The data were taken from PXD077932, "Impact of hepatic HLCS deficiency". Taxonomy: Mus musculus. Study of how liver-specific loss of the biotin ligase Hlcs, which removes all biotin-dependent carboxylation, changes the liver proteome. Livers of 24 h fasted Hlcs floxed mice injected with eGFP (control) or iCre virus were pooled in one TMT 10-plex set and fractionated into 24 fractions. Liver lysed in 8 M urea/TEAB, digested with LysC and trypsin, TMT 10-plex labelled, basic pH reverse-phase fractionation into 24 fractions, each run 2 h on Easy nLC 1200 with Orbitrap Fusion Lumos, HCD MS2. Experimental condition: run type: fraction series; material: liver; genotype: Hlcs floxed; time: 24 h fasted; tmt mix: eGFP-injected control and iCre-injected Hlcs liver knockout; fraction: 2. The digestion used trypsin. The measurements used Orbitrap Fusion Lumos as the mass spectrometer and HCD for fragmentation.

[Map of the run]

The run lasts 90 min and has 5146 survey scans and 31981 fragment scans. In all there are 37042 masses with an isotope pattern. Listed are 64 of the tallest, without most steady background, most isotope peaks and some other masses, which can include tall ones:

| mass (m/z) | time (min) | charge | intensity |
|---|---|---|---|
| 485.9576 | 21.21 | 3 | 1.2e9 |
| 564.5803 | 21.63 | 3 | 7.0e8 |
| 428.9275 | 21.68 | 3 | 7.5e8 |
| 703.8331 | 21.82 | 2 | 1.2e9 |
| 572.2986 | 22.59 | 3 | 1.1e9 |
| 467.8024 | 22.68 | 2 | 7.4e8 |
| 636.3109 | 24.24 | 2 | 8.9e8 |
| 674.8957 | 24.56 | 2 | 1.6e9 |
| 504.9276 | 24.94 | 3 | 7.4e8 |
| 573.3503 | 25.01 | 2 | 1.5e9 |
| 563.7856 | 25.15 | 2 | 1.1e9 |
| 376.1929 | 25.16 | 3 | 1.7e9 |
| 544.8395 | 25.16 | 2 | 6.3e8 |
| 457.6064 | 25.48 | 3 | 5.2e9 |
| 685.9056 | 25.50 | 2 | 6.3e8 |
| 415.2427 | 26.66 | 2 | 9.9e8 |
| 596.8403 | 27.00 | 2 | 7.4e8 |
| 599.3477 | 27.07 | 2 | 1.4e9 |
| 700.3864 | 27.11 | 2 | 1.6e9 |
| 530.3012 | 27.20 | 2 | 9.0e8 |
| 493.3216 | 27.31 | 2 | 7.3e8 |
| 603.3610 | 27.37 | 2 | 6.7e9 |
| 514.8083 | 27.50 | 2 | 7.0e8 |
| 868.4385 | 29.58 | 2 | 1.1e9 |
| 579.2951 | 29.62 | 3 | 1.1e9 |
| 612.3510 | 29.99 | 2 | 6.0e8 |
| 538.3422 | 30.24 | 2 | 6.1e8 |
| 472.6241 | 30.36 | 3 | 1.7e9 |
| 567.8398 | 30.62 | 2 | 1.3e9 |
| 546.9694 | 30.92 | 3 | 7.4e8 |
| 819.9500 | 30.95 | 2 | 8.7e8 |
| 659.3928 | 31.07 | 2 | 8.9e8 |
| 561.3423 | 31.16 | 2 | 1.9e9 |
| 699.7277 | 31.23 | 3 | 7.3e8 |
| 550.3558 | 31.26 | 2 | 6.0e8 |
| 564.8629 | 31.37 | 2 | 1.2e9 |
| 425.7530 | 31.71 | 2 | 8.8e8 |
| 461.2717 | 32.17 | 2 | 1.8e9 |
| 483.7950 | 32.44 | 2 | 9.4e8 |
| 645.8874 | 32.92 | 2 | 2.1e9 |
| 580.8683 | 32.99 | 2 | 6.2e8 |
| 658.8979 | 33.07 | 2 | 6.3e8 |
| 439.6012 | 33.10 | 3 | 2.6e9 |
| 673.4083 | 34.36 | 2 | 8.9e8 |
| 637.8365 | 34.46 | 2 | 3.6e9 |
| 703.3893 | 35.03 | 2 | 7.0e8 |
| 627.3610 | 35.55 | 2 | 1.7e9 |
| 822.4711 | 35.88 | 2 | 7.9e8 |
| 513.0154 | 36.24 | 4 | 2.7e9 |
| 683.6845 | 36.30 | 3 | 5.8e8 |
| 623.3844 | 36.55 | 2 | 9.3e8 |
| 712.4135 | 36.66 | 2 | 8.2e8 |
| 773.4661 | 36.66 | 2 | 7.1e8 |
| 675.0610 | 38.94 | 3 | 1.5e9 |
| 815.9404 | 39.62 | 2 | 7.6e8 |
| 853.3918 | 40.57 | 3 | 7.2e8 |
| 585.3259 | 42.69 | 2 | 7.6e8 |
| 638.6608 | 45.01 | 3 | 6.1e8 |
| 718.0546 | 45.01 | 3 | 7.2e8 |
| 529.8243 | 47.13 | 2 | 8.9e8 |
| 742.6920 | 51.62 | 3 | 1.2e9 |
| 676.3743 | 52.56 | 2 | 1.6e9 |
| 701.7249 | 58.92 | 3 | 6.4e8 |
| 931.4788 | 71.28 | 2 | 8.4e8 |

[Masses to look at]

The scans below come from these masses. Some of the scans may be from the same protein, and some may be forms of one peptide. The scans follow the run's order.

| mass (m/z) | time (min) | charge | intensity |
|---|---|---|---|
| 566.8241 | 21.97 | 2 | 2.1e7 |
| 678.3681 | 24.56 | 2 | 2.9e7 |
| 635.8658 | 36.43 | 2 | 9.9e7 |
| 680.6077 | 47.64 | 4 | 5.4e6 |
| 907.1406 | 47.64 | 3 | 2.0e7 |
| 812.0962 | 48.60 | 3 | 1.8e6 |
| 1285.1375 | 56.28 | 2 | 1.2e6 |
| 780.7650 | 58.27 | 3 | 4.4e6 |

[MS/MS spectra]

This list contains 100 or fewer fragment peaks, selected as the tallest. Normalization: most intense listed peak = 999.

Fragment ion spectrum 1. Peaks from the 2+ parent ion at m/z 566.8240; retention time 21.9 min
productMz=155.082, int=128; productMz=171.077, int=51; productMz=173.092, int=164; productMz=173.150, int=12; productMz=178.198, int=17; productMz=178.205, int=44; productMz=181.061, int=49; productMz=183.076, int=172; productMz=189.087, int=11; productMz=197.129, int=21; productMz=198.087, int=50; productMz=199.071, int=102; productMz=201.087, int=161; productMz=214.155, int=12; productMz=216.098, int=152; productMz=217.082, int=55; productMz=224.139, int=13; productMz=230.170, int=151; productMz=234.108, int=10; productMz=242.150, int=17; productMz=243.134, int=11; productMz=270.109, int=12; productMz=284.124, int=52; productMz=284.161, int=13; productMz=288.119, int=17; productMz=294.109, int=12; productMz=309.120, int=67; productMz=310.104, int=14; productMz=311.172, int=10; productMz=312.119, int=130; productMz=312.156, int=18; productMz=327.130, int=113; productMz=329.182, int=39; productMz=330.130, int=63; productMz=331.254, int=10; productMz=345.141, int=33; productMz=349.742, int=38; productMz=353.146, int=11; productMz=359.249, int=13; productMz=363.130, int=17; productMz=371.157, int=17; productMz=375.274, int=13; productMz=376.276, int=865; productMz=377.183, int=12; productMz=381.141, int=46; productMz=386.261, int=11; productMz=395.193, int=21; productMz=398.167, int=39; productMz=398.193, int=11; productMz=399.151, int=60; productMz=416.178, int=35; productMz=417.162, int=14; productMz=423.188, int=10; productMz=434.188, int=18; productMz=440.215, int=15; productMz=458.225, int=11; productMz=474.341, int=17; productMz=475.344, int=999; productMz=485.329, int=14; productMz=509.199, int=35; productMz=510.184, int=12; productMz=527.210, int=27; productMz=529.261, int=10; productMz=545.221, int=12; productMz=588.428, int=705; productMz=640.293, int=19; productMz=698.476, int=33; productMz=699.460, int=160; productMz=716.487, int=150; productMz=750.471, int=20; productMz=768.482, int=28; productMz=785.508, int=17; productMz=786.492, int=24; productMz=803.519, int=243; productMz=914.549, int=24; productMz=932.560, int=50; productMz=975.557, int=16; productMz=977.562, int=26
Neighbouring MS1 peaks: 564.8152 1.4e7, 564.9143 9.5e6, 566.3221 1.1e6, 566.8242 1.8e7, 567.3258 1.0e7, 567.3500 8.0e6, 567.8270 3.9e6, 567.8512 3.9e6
Suggested sequence: EAESQLVK[TMT6plex]
Certainty: firm
Ions assigned: 376.276 -> y1 +K[TMT6plex] | 475.344 -> y2 +V | 588.428 -> y3 +L | 716.487 -> y4 +Q | 803.519 -> y5 +S | 932.560 -> y6 +E | 201.087 -> b2 +EA | 330.130 -> b3 +E | 417.162 -> b4 +S | 545.221 -> b5 +Q | 359.249 -> y1-NH3 | 698.476 -> y4-H2O | 699.460 -> y4-NH3 | 785.508 -> y5-H2O | 786.492 -> y5-NH3 | 914.549 -> y6-H2O | 183.076 -> b2-H2O | 312.119 -> b3-H2O | 399.151 -> b4-H2O | 527.210 -> b5-H2O | 640.293 -> b6-H2O | 173.092 -> a2 | 189.087 -> internal ES-CO | 198.087 -> internal SQ-H2O | 199.071 -> internal ES-H2O | 214.155 -> internal QL-CO | 216.098 -> internal SQ | 217.082 -> internal ES | 242.150 -> internal QL | 270.109 -> internal AES-H2O | 288.119 -> internal AES | 311.172 -> internal SQL-H2O | 327.130 -> internal ESQ-H2O | 329.182 -> internal SQL | 345.141 -> internal ESQ | 416.178 -> internal AESQ | 458.225 -> internal ESQL | 230.170 -> intact tag

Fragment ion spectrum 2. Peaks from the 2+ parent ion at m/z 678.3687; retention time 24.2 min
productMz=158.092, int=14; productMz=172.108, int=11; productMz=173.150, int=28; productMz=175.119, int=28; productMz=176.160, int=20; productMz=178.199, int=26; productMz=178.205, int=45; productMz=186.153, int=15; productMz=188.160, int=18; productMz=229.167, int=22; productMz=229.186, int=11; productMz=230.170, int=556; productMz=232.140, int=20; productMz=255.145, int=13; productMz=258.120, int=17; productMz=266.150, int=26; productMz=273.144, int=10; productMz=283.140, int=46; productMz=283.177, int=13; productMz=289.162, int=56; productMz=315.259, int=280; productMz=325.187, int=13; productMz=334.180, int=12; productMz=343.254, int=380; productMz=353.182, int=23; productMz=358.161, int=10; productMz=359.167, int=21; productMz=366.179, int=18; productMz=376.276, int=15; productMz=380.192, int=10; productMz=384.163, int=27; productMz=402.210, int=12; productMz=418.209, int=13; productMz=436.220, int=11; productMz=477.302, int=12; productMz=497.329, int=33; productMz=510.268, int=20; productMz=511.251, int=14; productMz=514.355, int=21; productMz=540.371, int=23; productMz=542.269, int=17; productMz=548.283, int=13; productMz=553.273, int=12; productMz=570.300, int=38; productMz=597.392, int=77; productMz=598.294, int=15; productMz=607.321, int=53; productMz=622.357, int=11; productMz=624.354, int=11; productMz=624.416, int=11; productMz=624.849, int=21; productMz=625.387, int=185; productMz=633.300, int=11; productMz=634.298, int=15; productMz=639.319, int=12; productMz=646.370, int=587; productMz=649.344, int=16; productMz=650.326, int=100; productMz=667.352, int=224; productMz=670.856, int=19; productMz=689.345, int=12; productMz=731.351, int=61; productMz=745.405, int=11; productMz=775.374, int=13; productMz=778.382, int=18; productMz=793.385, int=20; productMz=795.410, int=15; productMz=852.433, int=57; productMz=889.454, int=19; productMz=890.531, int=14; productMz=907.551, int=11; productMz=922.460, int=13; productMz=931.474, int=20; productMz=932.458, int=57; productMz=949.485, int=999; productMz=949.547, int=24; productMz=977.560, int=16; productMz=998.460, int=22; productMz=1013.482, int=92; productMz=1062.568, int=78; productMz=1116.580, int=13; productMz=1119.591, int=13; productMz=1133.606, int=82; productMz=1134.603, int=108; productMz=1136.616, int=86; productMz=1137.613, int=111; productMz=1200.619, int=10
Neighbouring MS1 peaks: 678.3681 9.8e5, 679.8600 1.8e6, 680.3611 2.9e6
Suggested sequence: [TMT6plex]-LPGQPPASM[Oxidation]GR
Certainty: firm
Ions assigned: 175.119 -> y1 +R | 232.140 -> y2 +G | 634.298 -> y6 | 731.351 -> y7 +P | 366.179 -> y7^2 | 1013.482 -> y10 +PGQ | 343.254 -> b1 +[TMT6plex]-L | 497.329 -> b3 +PG | 625.387 -> b4 +Q | 890.531 -> b7 +PPA | 977.560 -> b8 +S | 158.092 -> y1-NH3 | 402.210 -> y4-CH4SO | 570.300 -> y6-CH4SO | 667.352 -> y7-CH4SO | 334.180 -> y7-CH4SO^2 | 795.410 -> y8-CH4SO | 852.433 -> y9-CH4SO | 949.485 -> y10-CH4SO | 315.259 -> a1 | 597.392 -> a4 | 646.370 -> p-CH4SO^2 | 266.150 -> internal PPA | 283.140 -> internal PGQ | 353.182 -> internal PPAS | 380.192 -> internal PGQP | 548.283 -> internal PGQPPA | 230.170 -> intact tag

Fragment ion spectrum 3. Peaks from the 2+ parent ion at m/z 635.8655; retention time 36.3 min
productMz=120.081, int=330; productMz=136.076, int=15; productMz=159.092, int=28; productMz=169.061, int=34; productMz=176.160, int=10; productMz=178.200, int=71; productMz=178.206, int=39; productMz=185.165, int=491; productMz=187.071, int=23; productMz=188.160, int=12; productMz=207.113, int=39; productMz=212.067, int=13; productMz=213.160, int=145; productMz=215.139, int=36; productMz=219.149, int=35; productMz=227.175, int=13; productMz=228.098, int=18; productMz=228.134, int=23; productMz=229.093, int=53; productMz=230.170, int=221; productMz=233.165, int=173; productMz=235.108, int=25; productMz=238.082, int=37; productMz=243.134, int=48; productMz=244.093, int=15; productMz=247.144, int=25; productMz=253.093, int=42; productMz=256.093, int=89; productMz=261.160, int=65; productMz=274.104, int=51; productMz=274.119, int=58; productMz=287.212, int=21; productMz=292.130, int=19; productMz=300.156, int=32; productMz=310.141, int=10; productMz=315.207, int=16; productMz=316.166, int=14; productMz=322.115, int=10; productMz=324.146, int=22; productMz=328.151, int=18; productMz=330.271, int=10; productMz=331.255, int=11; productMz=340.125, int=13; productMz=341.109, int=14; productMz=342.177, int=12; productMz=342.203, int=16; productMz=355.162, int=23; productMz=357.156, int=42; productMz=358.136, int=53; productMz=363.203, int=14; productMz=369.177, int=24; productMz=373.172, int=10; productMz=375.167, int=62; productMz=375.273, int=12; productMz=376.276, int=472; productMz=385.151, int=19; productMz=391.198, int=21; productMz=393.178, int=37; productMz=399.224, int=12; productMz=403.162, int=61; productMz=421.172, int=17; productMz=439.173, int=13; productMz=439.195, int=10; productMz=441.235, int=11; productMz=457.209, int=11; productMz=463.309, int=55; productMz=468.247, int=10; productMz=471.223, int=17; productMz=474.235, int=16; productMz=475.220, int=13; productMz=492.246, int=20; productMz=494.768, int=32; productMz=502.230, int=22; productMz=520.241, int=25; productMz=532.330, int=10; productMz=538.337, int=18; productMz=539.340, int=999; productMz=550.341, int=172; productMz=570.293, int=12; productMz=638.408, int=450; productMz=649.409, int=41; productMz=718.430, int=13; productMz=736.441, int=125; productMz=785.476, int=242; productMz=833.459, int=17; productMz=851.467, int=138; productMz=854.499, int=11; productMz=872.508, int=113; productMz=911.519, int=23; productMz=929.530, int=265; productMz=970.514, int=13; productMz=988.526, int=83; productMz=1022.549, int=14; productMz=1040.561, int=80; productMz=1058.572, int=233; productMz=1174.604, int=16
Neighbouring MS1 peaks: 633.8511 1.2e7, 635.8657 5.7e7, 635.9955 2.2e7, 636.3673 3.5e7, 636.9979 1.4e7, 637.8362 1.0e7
Suggested sequence: VIEGSFVYK[TMT6plex]
Certainty: firm
Ions assigned: 376.276 -> y1 +K[TMT6plex] | 539.340 -> y2 +Y | 638.408 -> y3 +V | 785.476 -> y4 +F | 872.508 -> y5 +S | 929.530 -> y6 +G | 1058.572 -> y7 +E | 213.160 -> b2 +VI | 342.203 -> b3 +E | 399.224 -> b4 +G | 854.499 -> y5-H2O | 911.519 -> y6-H2O | 1040.561 -> y7-H2O | 468.247 -> b5-H2O | 185.165 -> a2 | 169.061 -> internal EG-H2O | 187.071 -> internal EG | 207.113 -> internal SF-CO | 215.139 -> internal IE-CO | 219.149 -> internal FV-CO | 235.108 -> internal SF | 243.134 -> internal IE | 247.144 -> internal FV | 256.093 -> internal EGS-H2O | 274.104 -> internal EGS | 274.119 -> internal GSF-H2O | 292.130 -> internal GSF | 300.156 -> internal IEG | 391.198 -> internal GSFV | 421.172 -> internal EGSF | 120.081 -> Imm-F | 136.076 -> Imm-Y | 230.170 -> intact tag

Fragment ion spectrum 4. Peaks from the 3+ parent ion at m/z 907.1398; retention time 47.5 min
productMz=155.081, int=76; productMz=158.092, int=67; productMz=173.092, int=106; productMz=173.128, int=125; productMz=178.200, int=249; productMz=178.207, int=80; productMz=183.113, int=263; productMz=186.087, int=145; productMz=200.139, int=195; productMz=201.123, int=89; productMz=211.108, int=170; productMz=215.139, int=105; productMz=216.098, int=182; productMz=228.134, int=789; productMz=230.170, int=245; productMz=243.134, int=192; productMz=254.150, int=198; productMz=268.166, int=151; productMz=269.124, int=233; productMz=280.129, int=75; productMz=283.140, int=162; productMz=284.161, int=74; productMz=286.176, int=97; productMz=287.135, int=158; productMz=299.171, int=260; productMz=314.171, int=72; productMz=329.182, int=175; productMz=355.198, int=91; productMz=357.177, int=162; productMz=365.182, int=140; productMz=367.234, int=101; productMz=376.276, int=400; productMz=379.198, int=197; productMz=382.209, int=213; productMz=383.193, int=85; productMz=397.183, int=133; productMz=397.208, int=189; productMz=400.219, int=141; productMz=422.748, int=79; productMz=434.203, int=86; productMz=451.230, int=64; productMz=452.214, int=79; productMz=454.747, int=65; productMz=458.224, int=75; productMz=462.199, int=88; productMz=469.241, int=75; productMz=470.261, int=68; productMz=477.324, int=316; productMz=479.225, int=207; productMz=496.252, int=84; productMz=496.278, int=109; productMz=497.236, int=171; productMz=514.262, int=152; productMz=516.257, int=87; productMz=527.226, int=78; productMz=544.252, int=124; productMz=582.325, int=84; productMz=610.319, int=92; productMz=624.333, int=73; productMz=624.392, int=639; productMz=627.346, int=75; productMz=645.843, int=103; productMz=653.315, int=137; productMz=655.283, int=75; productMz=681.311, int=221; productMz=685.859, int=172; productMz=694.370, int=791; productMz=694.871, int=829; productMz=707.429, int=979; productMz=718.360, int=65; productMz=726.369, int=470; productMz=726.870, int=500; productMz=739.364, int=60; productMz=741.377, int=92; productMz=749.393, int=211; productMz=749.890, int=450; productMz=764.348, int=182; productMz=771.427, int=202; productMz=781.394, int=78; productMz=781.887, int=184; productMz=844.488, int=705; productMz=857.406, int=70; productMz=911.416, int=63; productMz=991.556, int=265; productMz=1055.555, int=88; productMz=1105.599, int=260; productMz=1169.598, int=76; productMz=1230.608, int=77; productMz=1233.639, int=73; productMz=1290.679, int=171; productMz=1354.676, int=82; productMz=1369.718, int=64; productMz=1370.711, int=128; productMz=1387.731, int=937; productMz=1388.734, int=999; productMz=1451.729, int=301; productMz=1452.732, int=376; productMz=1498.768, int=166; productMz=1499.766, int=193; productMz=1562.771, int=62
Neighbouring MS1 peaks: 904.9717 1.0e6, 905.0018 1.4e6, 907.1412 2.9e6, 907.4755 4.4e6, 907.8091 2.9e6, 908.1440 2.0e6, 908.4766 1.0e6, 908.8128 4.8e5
Suggested sequence: LNATNIELATVQPGQNFHM[Oxidation]FTK[TMT6plex]
Certainty: firm
Ions assigned: 376.276 -> y1 +K[TMT6plex] | 477.324 -> y2 +T | 624.392 -> y3 +F | 771.427 -> y4 +M[Oxidation] | 454.747 -> y5^2 +H | 1055.555 -> y6 +F | 1169.598 -> y7 +N | 1354.676 -> y9 +GQ | 1451.729 -> y10 +P | 726.369 -> y10^2 | 228.134 -> b2 +LN | 299.171 -> b3 +A | 400.219 -> b4 +T | 514.262 -> b5 +N | 627.346 -> b6 +I | 707.429 -> y4-CH4SO | 844.488 -> y5-CH4SO | 422.748 -> y5-CH4SO^2 | 991.556 -> y6-CH4SO | 1105.599 -> y7-CH4SO | 1290.679 -> y9-CH4SO | 1387.731 -> y10-CH4SO | 694.370 -> y10-CH4SO^2 | 1562.771 -> y11-NH3 | 781.394 -> y11-H2O^2 | 781.887 -> y11-NH3^2 | 211.108 -> b2-NH3 | 382.209 -> b4-H2O | 383.193 -> b4-NH3 | 496.252 -> b5-H2O | 497.236 -> b5-NH3 | 610.319 -> b6-NH3 | 739.364 -> b7-NH3 | 200.139 -> a2 | 268.166 -> internal LAT-H2O | 269.124 -> internal NAT-H2O | 283.140 -> internal QPG | 286.176 -> internal LAT | 287.135 -> internal NAT | 314.171 -> internal ELA | 329.182 -> internal TNI | 357.177 -> internal NIE | 397.183 -> internal PGQN | 458.224 -> internal TNIE | 470.261 -> internal NIEL | 544.252 -> internal PGQNF | 681.311 -> internal PGQNFH | 230.170 -> intact tag | 694.871 -> y10-CH4SO^2 M+1 | 726.870 -> y10^2 M+1 | 1388.734 -> y10-CH4SO M+1 | 1452.732 -> y10 M+1

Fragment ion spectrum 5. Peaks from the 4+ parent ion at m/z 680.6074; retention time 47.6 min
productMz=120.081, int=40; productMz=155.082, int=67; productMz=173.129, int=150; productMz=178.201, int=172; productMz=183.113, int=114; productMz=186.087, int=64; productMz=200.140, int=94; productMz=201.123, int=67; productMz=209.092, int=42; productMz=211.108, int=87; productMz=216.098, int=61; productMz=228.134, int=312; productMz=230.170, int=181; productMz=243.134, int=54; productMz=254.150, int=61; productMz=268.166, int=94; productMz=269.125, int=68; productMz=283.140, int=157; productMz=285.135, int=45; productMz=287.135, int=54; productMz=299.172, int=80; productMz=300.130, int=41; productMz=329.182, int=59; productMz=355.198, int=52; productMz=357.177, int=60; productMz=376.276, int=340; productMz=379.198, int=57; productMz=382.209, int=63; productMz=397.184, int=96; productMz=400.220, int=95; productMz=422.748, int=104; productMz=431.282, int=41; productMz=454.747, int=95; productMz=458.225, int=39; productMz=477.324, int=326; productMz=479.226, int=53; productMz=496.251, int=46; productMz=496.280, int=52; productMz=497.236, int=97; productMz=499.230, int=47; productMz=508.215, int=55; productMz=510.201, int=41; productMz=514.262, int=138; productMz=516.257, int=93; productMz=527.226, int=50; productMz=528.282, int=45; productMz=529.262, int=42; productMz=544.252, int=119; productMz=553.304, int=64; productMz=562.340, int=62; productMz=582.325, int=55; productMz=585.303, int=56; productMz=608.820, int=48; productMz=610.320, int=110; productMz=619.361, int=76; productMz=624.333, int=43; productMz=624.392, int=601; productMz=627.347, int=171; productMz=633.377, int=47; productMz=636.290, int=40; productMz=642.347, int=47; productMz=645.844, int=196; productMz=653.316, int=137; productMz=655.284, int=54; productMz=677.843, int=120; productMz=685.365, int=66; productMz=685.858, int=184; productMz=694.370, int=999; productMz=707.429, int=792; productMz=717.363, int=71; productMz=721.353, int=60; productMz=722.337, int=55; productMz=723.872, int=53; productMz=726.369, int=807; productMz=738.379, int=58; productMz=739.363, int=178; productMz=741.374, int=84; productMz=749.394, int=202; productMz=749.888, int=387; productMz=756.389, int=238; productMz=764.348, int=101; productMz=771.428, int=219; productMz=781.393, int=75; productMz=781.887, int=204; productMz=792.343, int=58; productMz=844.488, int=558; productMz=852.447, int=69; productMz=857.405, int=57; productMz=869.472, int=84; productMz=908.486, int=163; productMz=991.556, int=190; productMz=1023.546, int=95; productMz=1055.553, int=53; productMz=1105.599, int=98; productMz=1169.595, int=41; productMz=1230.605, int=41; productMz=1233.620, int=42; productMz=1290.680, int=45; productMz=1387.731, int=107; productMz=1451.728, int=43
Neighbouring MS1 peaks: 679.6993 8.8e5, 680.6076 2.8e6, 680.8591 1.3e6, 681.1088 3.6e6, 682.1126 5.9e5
Same neutral mass as scan 4, at another charge and at about the same time. Recurring here: scan 4's y2, y3, y4, y5^2, y6, y7, y10 and y10^2.
Suggested sequence: LNATNIELATVQPGQNFHM[Oxidation]FTK[TMT6plex]
Certainty: firm
Ions assigned: 376.276 -> y1 +K[TMT6plex] | 477.324 -> y2 +T | 624.392 -> y3 +F | 771.428 -> y4 +M[Oxidation] | 908.486 -> y5 +H | 454.747 -> y5^2 | 1055.553 -> y6 +F | 528.282 -> y6^2 | 1169.595 -> y7 +N | 585.303 -> y7^2 | 677.843 -> y9^2 +GQ | 1451.728 -> y10 +P | 726.369 -> y10^2 | 228.134 -> b2 +LN | 299.172 -> b3 +A | 400.220 -> b4 +T | 514.262 -> b5 +N | 627.347 -> b6 +I | 756.389 -> b7 +E | 869.472 -> b8 +L | 707.429 -> y4-CH4SO | 844.488 -> y5-CH4SO | 422.748 -> y5-CH4SO^2 | 991.556 -> y6-CH4SO | 496.280 -> y6-CH4SO^2 | 1105.599 -> y7-CH4SO | 553.304 -> y7-CH4SO^2 | 1290.680 -> y9-CH4SO | 645.844 -> y9-CH4SO^2 | 1387.731 -> y10-CH4SO | 694.370 -> y10-CH4SO^2 | 717.363 -> y10-H2O^2 | 781.393 -> y11-H2O^2 | 781.887 -> y11-NH3^2 | 211.108 -> b2-NH3 | 382.209 -> b4-H2O | 496.251 -> b5-H2O | 497.236 -> b5-NH3 | 610.320 -> b6-NH3 | 738.379 -> b7-H2O | 739.363 -> b7-NH3 | 852.447 -> b8-NH3 | 1023.546 -> b10-H2O | 200.140 -> a2 | 155.082 -> internal PG | 173.129 -> internal TV-CO | 183.113 -> internal TV-H2O | 186.087 -> internal NA | 201.123 -> internal TV | 216.098 -> internal TN | 243.134 -> internal IE | 269.125 -> internal NAT-H2O | 283.140 -> internal QPG | 285.135 -> internal FH | 287.135 -> internal NAT | 300.130 -> internal GQN | 329.182 -> internal TNI | 357.177 -> internal NIE | 397.184 -> internal PGQN | 458.225 -> internal TNIE | 544.252 -> internal PGQNF | 120.081 -> Imm-F | 230.170 -> intact tag

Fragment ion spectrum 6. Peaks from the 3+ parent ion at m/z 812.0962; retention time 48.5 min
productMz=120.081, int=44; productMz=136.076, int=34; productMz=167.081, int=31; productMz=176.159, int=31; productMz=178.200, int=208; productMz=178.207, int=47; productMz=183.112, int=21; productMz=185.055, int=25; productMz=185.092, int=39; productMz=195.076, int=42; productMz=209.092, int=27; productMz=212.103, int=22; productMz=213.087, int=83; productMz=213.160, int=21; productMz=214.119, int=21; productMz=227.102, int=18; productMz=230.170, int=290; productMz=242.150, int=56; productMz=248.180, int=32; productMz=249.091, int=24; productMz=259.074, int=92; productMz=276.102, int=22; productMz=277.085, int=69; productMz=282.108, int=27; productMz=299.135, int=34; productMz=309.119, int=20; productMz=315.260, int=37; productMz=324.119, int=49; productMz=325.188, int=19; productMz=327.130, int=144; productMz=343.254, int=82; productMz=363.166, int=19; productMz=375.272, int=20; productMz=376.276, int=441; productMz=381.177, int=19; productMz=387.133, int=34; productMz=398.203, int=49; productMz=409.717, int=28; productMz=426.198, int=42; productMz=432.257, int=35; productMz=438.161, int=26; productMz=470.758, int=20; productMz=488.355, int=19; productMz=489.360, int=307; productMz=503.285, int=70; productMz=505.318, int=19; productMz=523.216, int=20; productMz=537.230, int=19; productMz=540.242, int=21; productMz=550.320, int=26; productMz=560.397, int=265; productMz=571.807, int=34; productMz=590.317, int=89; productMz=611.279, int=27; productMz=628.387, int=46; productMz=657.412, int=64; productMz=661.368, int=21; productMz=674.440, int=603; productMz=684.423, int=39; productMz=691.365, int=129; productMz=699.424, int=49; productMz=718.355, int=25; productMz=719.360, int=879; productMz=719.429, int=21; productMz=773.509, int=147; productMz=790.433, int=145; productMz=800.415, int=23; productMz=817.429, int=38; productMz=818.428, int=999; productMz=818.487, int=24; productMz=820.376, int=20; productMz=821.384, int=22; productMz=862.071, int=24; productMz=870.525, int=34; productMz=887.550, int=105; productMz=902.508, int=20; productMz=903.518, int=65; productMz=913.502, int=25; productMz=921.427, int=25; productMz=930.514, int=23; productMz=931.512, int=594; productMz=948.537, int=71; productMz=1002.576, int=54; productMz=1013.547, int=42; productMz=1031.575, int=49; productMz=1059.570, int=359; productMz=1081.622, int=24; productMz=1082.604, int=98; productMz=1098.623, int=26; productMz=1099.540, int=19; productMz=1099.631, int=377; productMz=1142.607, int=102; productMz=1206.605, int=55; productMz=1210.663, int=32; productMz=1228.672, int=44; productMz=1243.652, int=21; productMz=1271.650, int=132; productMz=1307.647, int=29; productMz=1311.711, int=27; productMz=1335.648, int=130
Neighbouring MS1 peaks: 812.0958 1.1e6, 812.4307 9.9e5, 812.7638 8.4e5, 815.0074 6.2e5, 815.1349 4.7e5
Suggested sequence: [TMT6plex]-IC[Carbamidomethyl]SEVLQM[Oxidation]EPDNVNALK[TMT6plex]
Certainty: firm
Ions assigned: 376.276 -> y1 +K[TMT6plex] | 489.360 -> y2 +L | 560.397 -> y3 +A | 674.440 -> y4 +N | 773.509 -> y5 +V | 887.550 -> y6 +N | 1002.576 -> y7 +D | 1099.631 -> y8 +P | 550.320 -> y8^2 | 1228.672 -> y9 +E | 343.254 -> b1 +[TMT6plex]-I | 503.285 -> b2 +C[Carbamidomethyl] | 590.317 -> b3 +S | 719.360 -> b4 +E | 818.428 -> b5 +V | 931.512 -> b6 +L | 1059.570 -> b7 +Q | 1206.605 -> b8 +M[Oxidation] | 1335.648 -> b9 +E | 657.412 -> y4-NH3 | 870.525 -> y6-NH3 | 1081.622 -> y8-H2O | 1082.604 -> y8-NH3 | 1210.663 -> y9-H2O | 1311.711 -> y10-CH4SO | 800.415 -> b5-H2O | 913.502 -> b6-H2O | 1142.607 -> b8-CH4SO | 1271.650 -> b9-CH4SO | 315.260 -> a1 | 691.365 -> a4 | 790.433 -> a5 | 903.518 -> a6 | 1031.575 -> a7 | 1307.647 -> a9 | 185.092 -> internal PD-CO | 209.092 -> internal EP-H2O | 213.087 -> internal PD | 213.160 -> internal VL | 214.119 -> internal NV | 227.102 -> internal EP | 242.150 -> internal LQ | 249.091 -> internal M[Oxidation]E-CO | 259.074 -> internal M[Oxidation]E-H2O | 276.102 -> internal QM[Oxidation] | 277.085 -> internal M[Oxidation]E | 327.130 -> internal PDN | 426.198 -> internal PDNV | 540.242 -> internal PDNVN | 611.279 -> internal PDNVNA | 230.170 -> intact tag

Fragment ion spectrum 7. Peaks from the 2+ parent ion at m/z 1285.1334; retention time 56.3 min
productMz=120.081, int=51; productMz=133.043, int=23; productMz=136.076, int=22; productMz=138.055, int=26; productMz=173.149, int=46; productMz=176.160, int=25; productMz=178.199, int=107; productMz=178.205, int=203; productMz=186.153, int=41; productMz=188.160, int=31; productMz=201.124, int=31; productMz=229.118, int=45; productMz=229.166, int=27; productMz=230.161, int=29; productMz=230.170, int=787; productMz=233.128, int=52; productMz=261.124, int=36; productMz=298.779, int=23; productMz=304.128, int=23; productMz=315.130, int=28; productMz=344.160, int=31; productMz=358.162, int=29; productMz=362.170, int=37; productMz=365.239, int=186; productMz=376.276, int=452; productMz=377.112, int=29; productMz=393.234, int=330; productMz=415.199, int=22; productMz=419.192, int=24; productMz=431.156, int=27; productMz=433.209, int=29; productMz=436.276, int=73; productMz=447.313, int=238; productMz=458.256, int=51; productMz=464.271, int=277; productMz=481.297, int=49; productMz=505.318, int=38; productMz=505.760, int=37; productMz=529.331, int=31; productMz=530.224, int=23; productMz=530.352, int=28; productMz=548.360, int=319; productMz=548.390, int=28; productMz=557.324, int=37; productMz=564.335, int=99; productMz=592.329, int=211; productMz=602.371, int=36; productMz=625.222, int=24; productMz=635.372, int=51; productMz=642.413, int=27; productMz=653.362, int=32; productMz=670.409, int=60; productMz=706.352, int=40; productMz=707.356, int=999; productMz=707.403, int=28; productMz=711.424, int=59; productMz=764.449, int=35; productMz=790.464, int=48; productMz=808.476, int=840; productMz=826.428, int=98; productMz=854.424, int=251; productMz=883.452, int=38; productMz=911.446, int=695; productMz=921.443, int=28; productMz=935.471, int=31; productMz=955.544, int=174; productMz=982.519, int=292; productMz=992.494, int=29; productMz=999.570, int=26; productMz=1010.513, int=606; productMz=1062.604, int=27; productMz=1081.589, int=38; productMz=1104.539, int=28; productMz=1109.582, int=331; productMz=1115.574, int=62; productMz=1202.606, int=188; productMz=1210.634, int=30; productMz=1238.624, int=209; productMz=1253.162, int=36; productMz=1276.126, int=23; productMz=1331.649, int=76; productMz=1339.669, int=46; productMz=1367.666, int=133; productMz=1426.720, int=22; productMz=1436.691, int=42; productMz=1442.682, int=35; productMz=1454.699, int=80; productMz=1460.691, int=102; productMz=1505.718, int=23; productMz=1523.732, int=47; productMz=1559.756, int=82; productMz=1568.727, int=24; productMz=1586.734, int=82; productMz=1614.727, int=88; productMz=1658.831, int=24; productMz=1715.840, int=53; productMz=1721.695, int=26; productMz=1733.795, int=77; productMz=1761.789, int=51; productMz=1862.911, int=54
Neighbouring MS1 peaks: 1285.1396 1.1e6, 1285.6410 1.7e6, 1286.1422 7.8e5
Suggested sequence: [TMT6plex]-YAQDFGVVEESC[Carbamidomethyl]FPYTAK[TMT6plex]
Certainty: firm
Ions assigned: 376.276 -> y1 +K[TMT6plex] | 447.313 -> y2 +A | 548.360 -> y3 +T | 711.424 -> y4 +Y | 808.476 -> y5 +P | 955.544 -> y6 +F | 1115.574 -> y7 +C[Carbamidomethyl] | 1202.606 -> y8 +S | 1331.649 -> y9 +E | 1460.691 -> y10 +E | 1559.756 -> y11 +V | 1658.831 -> y12 +V | 1715.840 -> y13 +G | 1862.911 -> y14 +F | 393.234 -> b1 +[TMT6plex]-Y | 464.271 -> b2 +A | 592.329 -> b3 +Q | 707.356 -> b4 +D | 854.424 -> b5 +F | 911.446 -> b6 +G | 1010.513 -> b7 +V | 1109.582 -> b8 +V | 1238.624 -> b9 +E | 1367.666 -> b10 +E | 1454.699 -> b11 +S | 1614.727 -> b12 +C[Carbamidomethyl] | 1761.789 -> b13 +F | 530.352 -> y3-H2O | 790.464 -> y5-H2O | 1442.682 -> y10-H2O | 992.494 -> b7-H2O | 1436.691 -> b11-H2O | 365.239 -> a1 | 436.276 -> a2 | 564.335 -> a3 | 826.428 -> a5 | 883.452 -> a6 | 982.519 -> a7 | 1081.589 -> a8 | 1210.634 -> a9 | 1339.669 -> a10 | 1586.734 -> a12 | 1733.795 -> a13 | 1276.126 -> p-H2O^2 | 201.124 -> internal VE-CO | 229.118 -> internal VE | 233.128 -> internal PY-CO | 261.124 -> internal PY | 315.130 -> internal AQD | 344.160 -> internal PYT-H2O | 358.162 -> internal VEE | 362.170 -> internal PYT | 377.112 -> internal ESC[Carbamidomethyl] | 419.192 -> internal DFGV | 433.209 -> internal PYTA | 120.081 -> Imm-F | 133.043 -> Imm-C(cam) | 136.076 -> Imm-Y | 230.170 -> intact tag

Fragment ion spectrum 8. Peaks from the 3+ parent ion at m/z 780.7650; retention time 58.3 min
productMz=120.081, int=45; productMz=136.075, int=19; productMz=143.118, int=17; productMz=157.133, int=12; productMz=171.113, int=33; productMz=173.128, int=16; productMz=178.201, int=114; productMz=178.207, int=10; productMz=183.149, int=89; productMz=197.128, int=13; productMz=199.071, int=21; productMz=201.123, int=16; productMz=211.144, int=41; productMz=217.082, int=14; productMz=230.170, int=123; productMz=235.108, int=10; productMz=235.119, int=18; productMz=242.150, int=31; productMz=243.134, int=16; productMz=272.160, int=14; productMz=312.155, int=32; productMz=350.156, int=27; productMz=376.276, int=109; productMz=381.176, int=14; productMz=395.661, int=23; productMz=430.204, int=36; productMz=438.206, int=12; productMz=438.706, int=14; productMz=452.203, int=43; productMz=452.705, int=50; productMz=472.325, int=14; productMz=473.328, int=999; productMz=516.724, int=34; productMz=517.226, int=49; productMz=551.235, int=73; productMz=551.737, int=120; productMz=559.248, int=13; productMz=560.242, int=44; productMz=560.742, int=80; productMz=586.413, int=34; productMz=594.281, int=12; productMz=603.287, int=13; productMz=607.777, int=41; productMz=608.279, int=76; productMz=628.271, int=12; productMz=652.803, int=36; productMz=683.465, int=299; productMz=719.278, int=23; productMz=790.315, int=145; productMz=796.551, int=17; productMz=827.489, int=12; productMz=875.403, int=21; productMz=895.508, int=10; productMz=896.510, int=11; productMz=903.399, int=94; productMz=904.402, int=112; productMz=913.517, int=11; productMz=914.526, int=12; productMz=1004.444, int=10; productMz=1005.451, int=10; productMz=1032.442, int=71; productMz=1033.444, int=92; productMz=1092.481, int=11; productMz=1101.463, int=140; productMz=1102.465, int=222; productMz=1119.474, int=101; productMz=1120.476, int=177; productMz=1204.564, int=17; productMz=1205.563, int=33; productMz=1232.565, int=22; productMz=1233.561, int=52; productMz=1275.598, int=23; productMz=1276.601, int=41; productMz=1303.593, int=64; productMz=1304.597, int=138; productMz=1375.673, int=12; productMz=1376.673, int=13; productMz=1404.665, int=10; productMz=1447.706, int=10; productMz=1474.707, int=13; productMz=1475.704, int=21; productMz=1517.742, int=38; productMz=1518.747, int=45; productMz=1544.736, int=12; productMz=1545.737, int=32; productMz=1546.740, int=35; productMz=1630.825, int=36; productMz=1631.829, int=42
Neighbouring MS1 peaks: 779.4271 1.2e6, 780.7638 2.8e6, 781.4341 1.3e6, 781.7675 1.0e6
Suggested sequence: RGTDEC[Carbamidomethyl]AIESIAVAAIPIPK[TMT6plex]
Certainty: firm
Ions assigned: 376.276 -> y1 +K[TMT6plex] | 473.328 -> y2 +P | 586.413 -> y3 +I | 683.465 -> y4 +P | 796.551 -> y5 +I | 430.204 -> b4 | 559.248 -> b5 +E | 719.278 -> b6 +C[Carbamidomethyl] | 790.315 -> b7 +A | 395.661 -> b7^2 | 903.399 -> b8 +I | 452.203 -> b8^2 | 1032.442 -> b9 +E | 516.724 -> b9^2 | 1119.474 -> b10 +S | 560.242 -> b10^2 | 1232.565 -> b11 +I | 1303.593 -> b12 +A | 1544.736 -> b15 +VAA | 1101.463 -> b10-H2O | 551.235 -> b10-H2O^2 | 607.777 -> b11-H2O^2 | 875.403 -> a8 | 1004.444 -> a9 | 1204.564 -> a11 | 1275.598 -> a12 | 143.118 -> internal AV-CO | 171.113 -> internal AV | 173.128 -> internal SI-CO | 183.149 -> internal IP-CO | 199.071 -> internal TD-H2O | 201.123 -> internal SI | 211.144 -> internal IP | 217.082 -> internal TD | 242.150 -> internal AVA | 243.134 -> internal IE | 272.160 -> internal SIA | 230.170 -> intact tag | 1005.451 -> a9 M+1 | 1033.444 -> b9 M+1

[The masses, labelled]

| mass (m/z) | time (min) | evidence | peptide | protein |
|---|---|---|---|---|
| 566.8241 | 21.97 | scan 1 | EAESQLVK[TMT6plex] | Dnajc3 |
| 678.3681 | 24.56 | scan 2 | [TMT6plex]-LPGQPPASM[Oxidation]GR | Gdi2 |
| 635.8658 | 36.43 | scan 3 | VIEGSFVYK[TMT6plex] | Gdi2 |
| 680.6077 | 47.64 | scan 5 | LNATNIELATVQPGQNFHM[Oxidation]FTK[TMT6plex] | Psma5 |
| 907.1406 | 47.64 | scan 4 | LNATNIELATVQPGQNFHM[Oxidation]FTK[TMT6plex] | Psma5 |
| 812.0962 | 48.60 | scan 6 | [TMT6plex]-IC[Carbamidomethyl]SEVLQM[Oxidation]EPDNVNALK[TMT6plex] | Dnajc3 |
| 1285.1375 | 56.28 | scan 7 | [TMT6plex]-YAQDFGVVEESC[Carbamidomethyl]FPYTAK[TMT6plex] | Ctsc |
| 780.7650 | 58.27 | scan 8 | RGTDEC[Carbamidomethyl]AIESIAVAAIPIPK[TMT6plex] | Ctsc |

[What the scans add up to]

- Scans 1 and 6: 2 peptides of DnaJ homolog subfamily C member 3 (Dnajc3, Q91YW3). These scans cover residues 143-150 and 328-344 of its 504 residues.
- Scans 2 and 3: 2 peptides of Rab GDP dissociation inhibitor beta (Gdi2, Q61598). These scans cover residues 58-68 and 104-112 of its 445 residues.
- Scans 7 and 8: 2 peptides of Dipeptidyl peptidase 1 (Ctsc, P97821). These scans cover residues 309-326 and 442-461 of its 462 residues.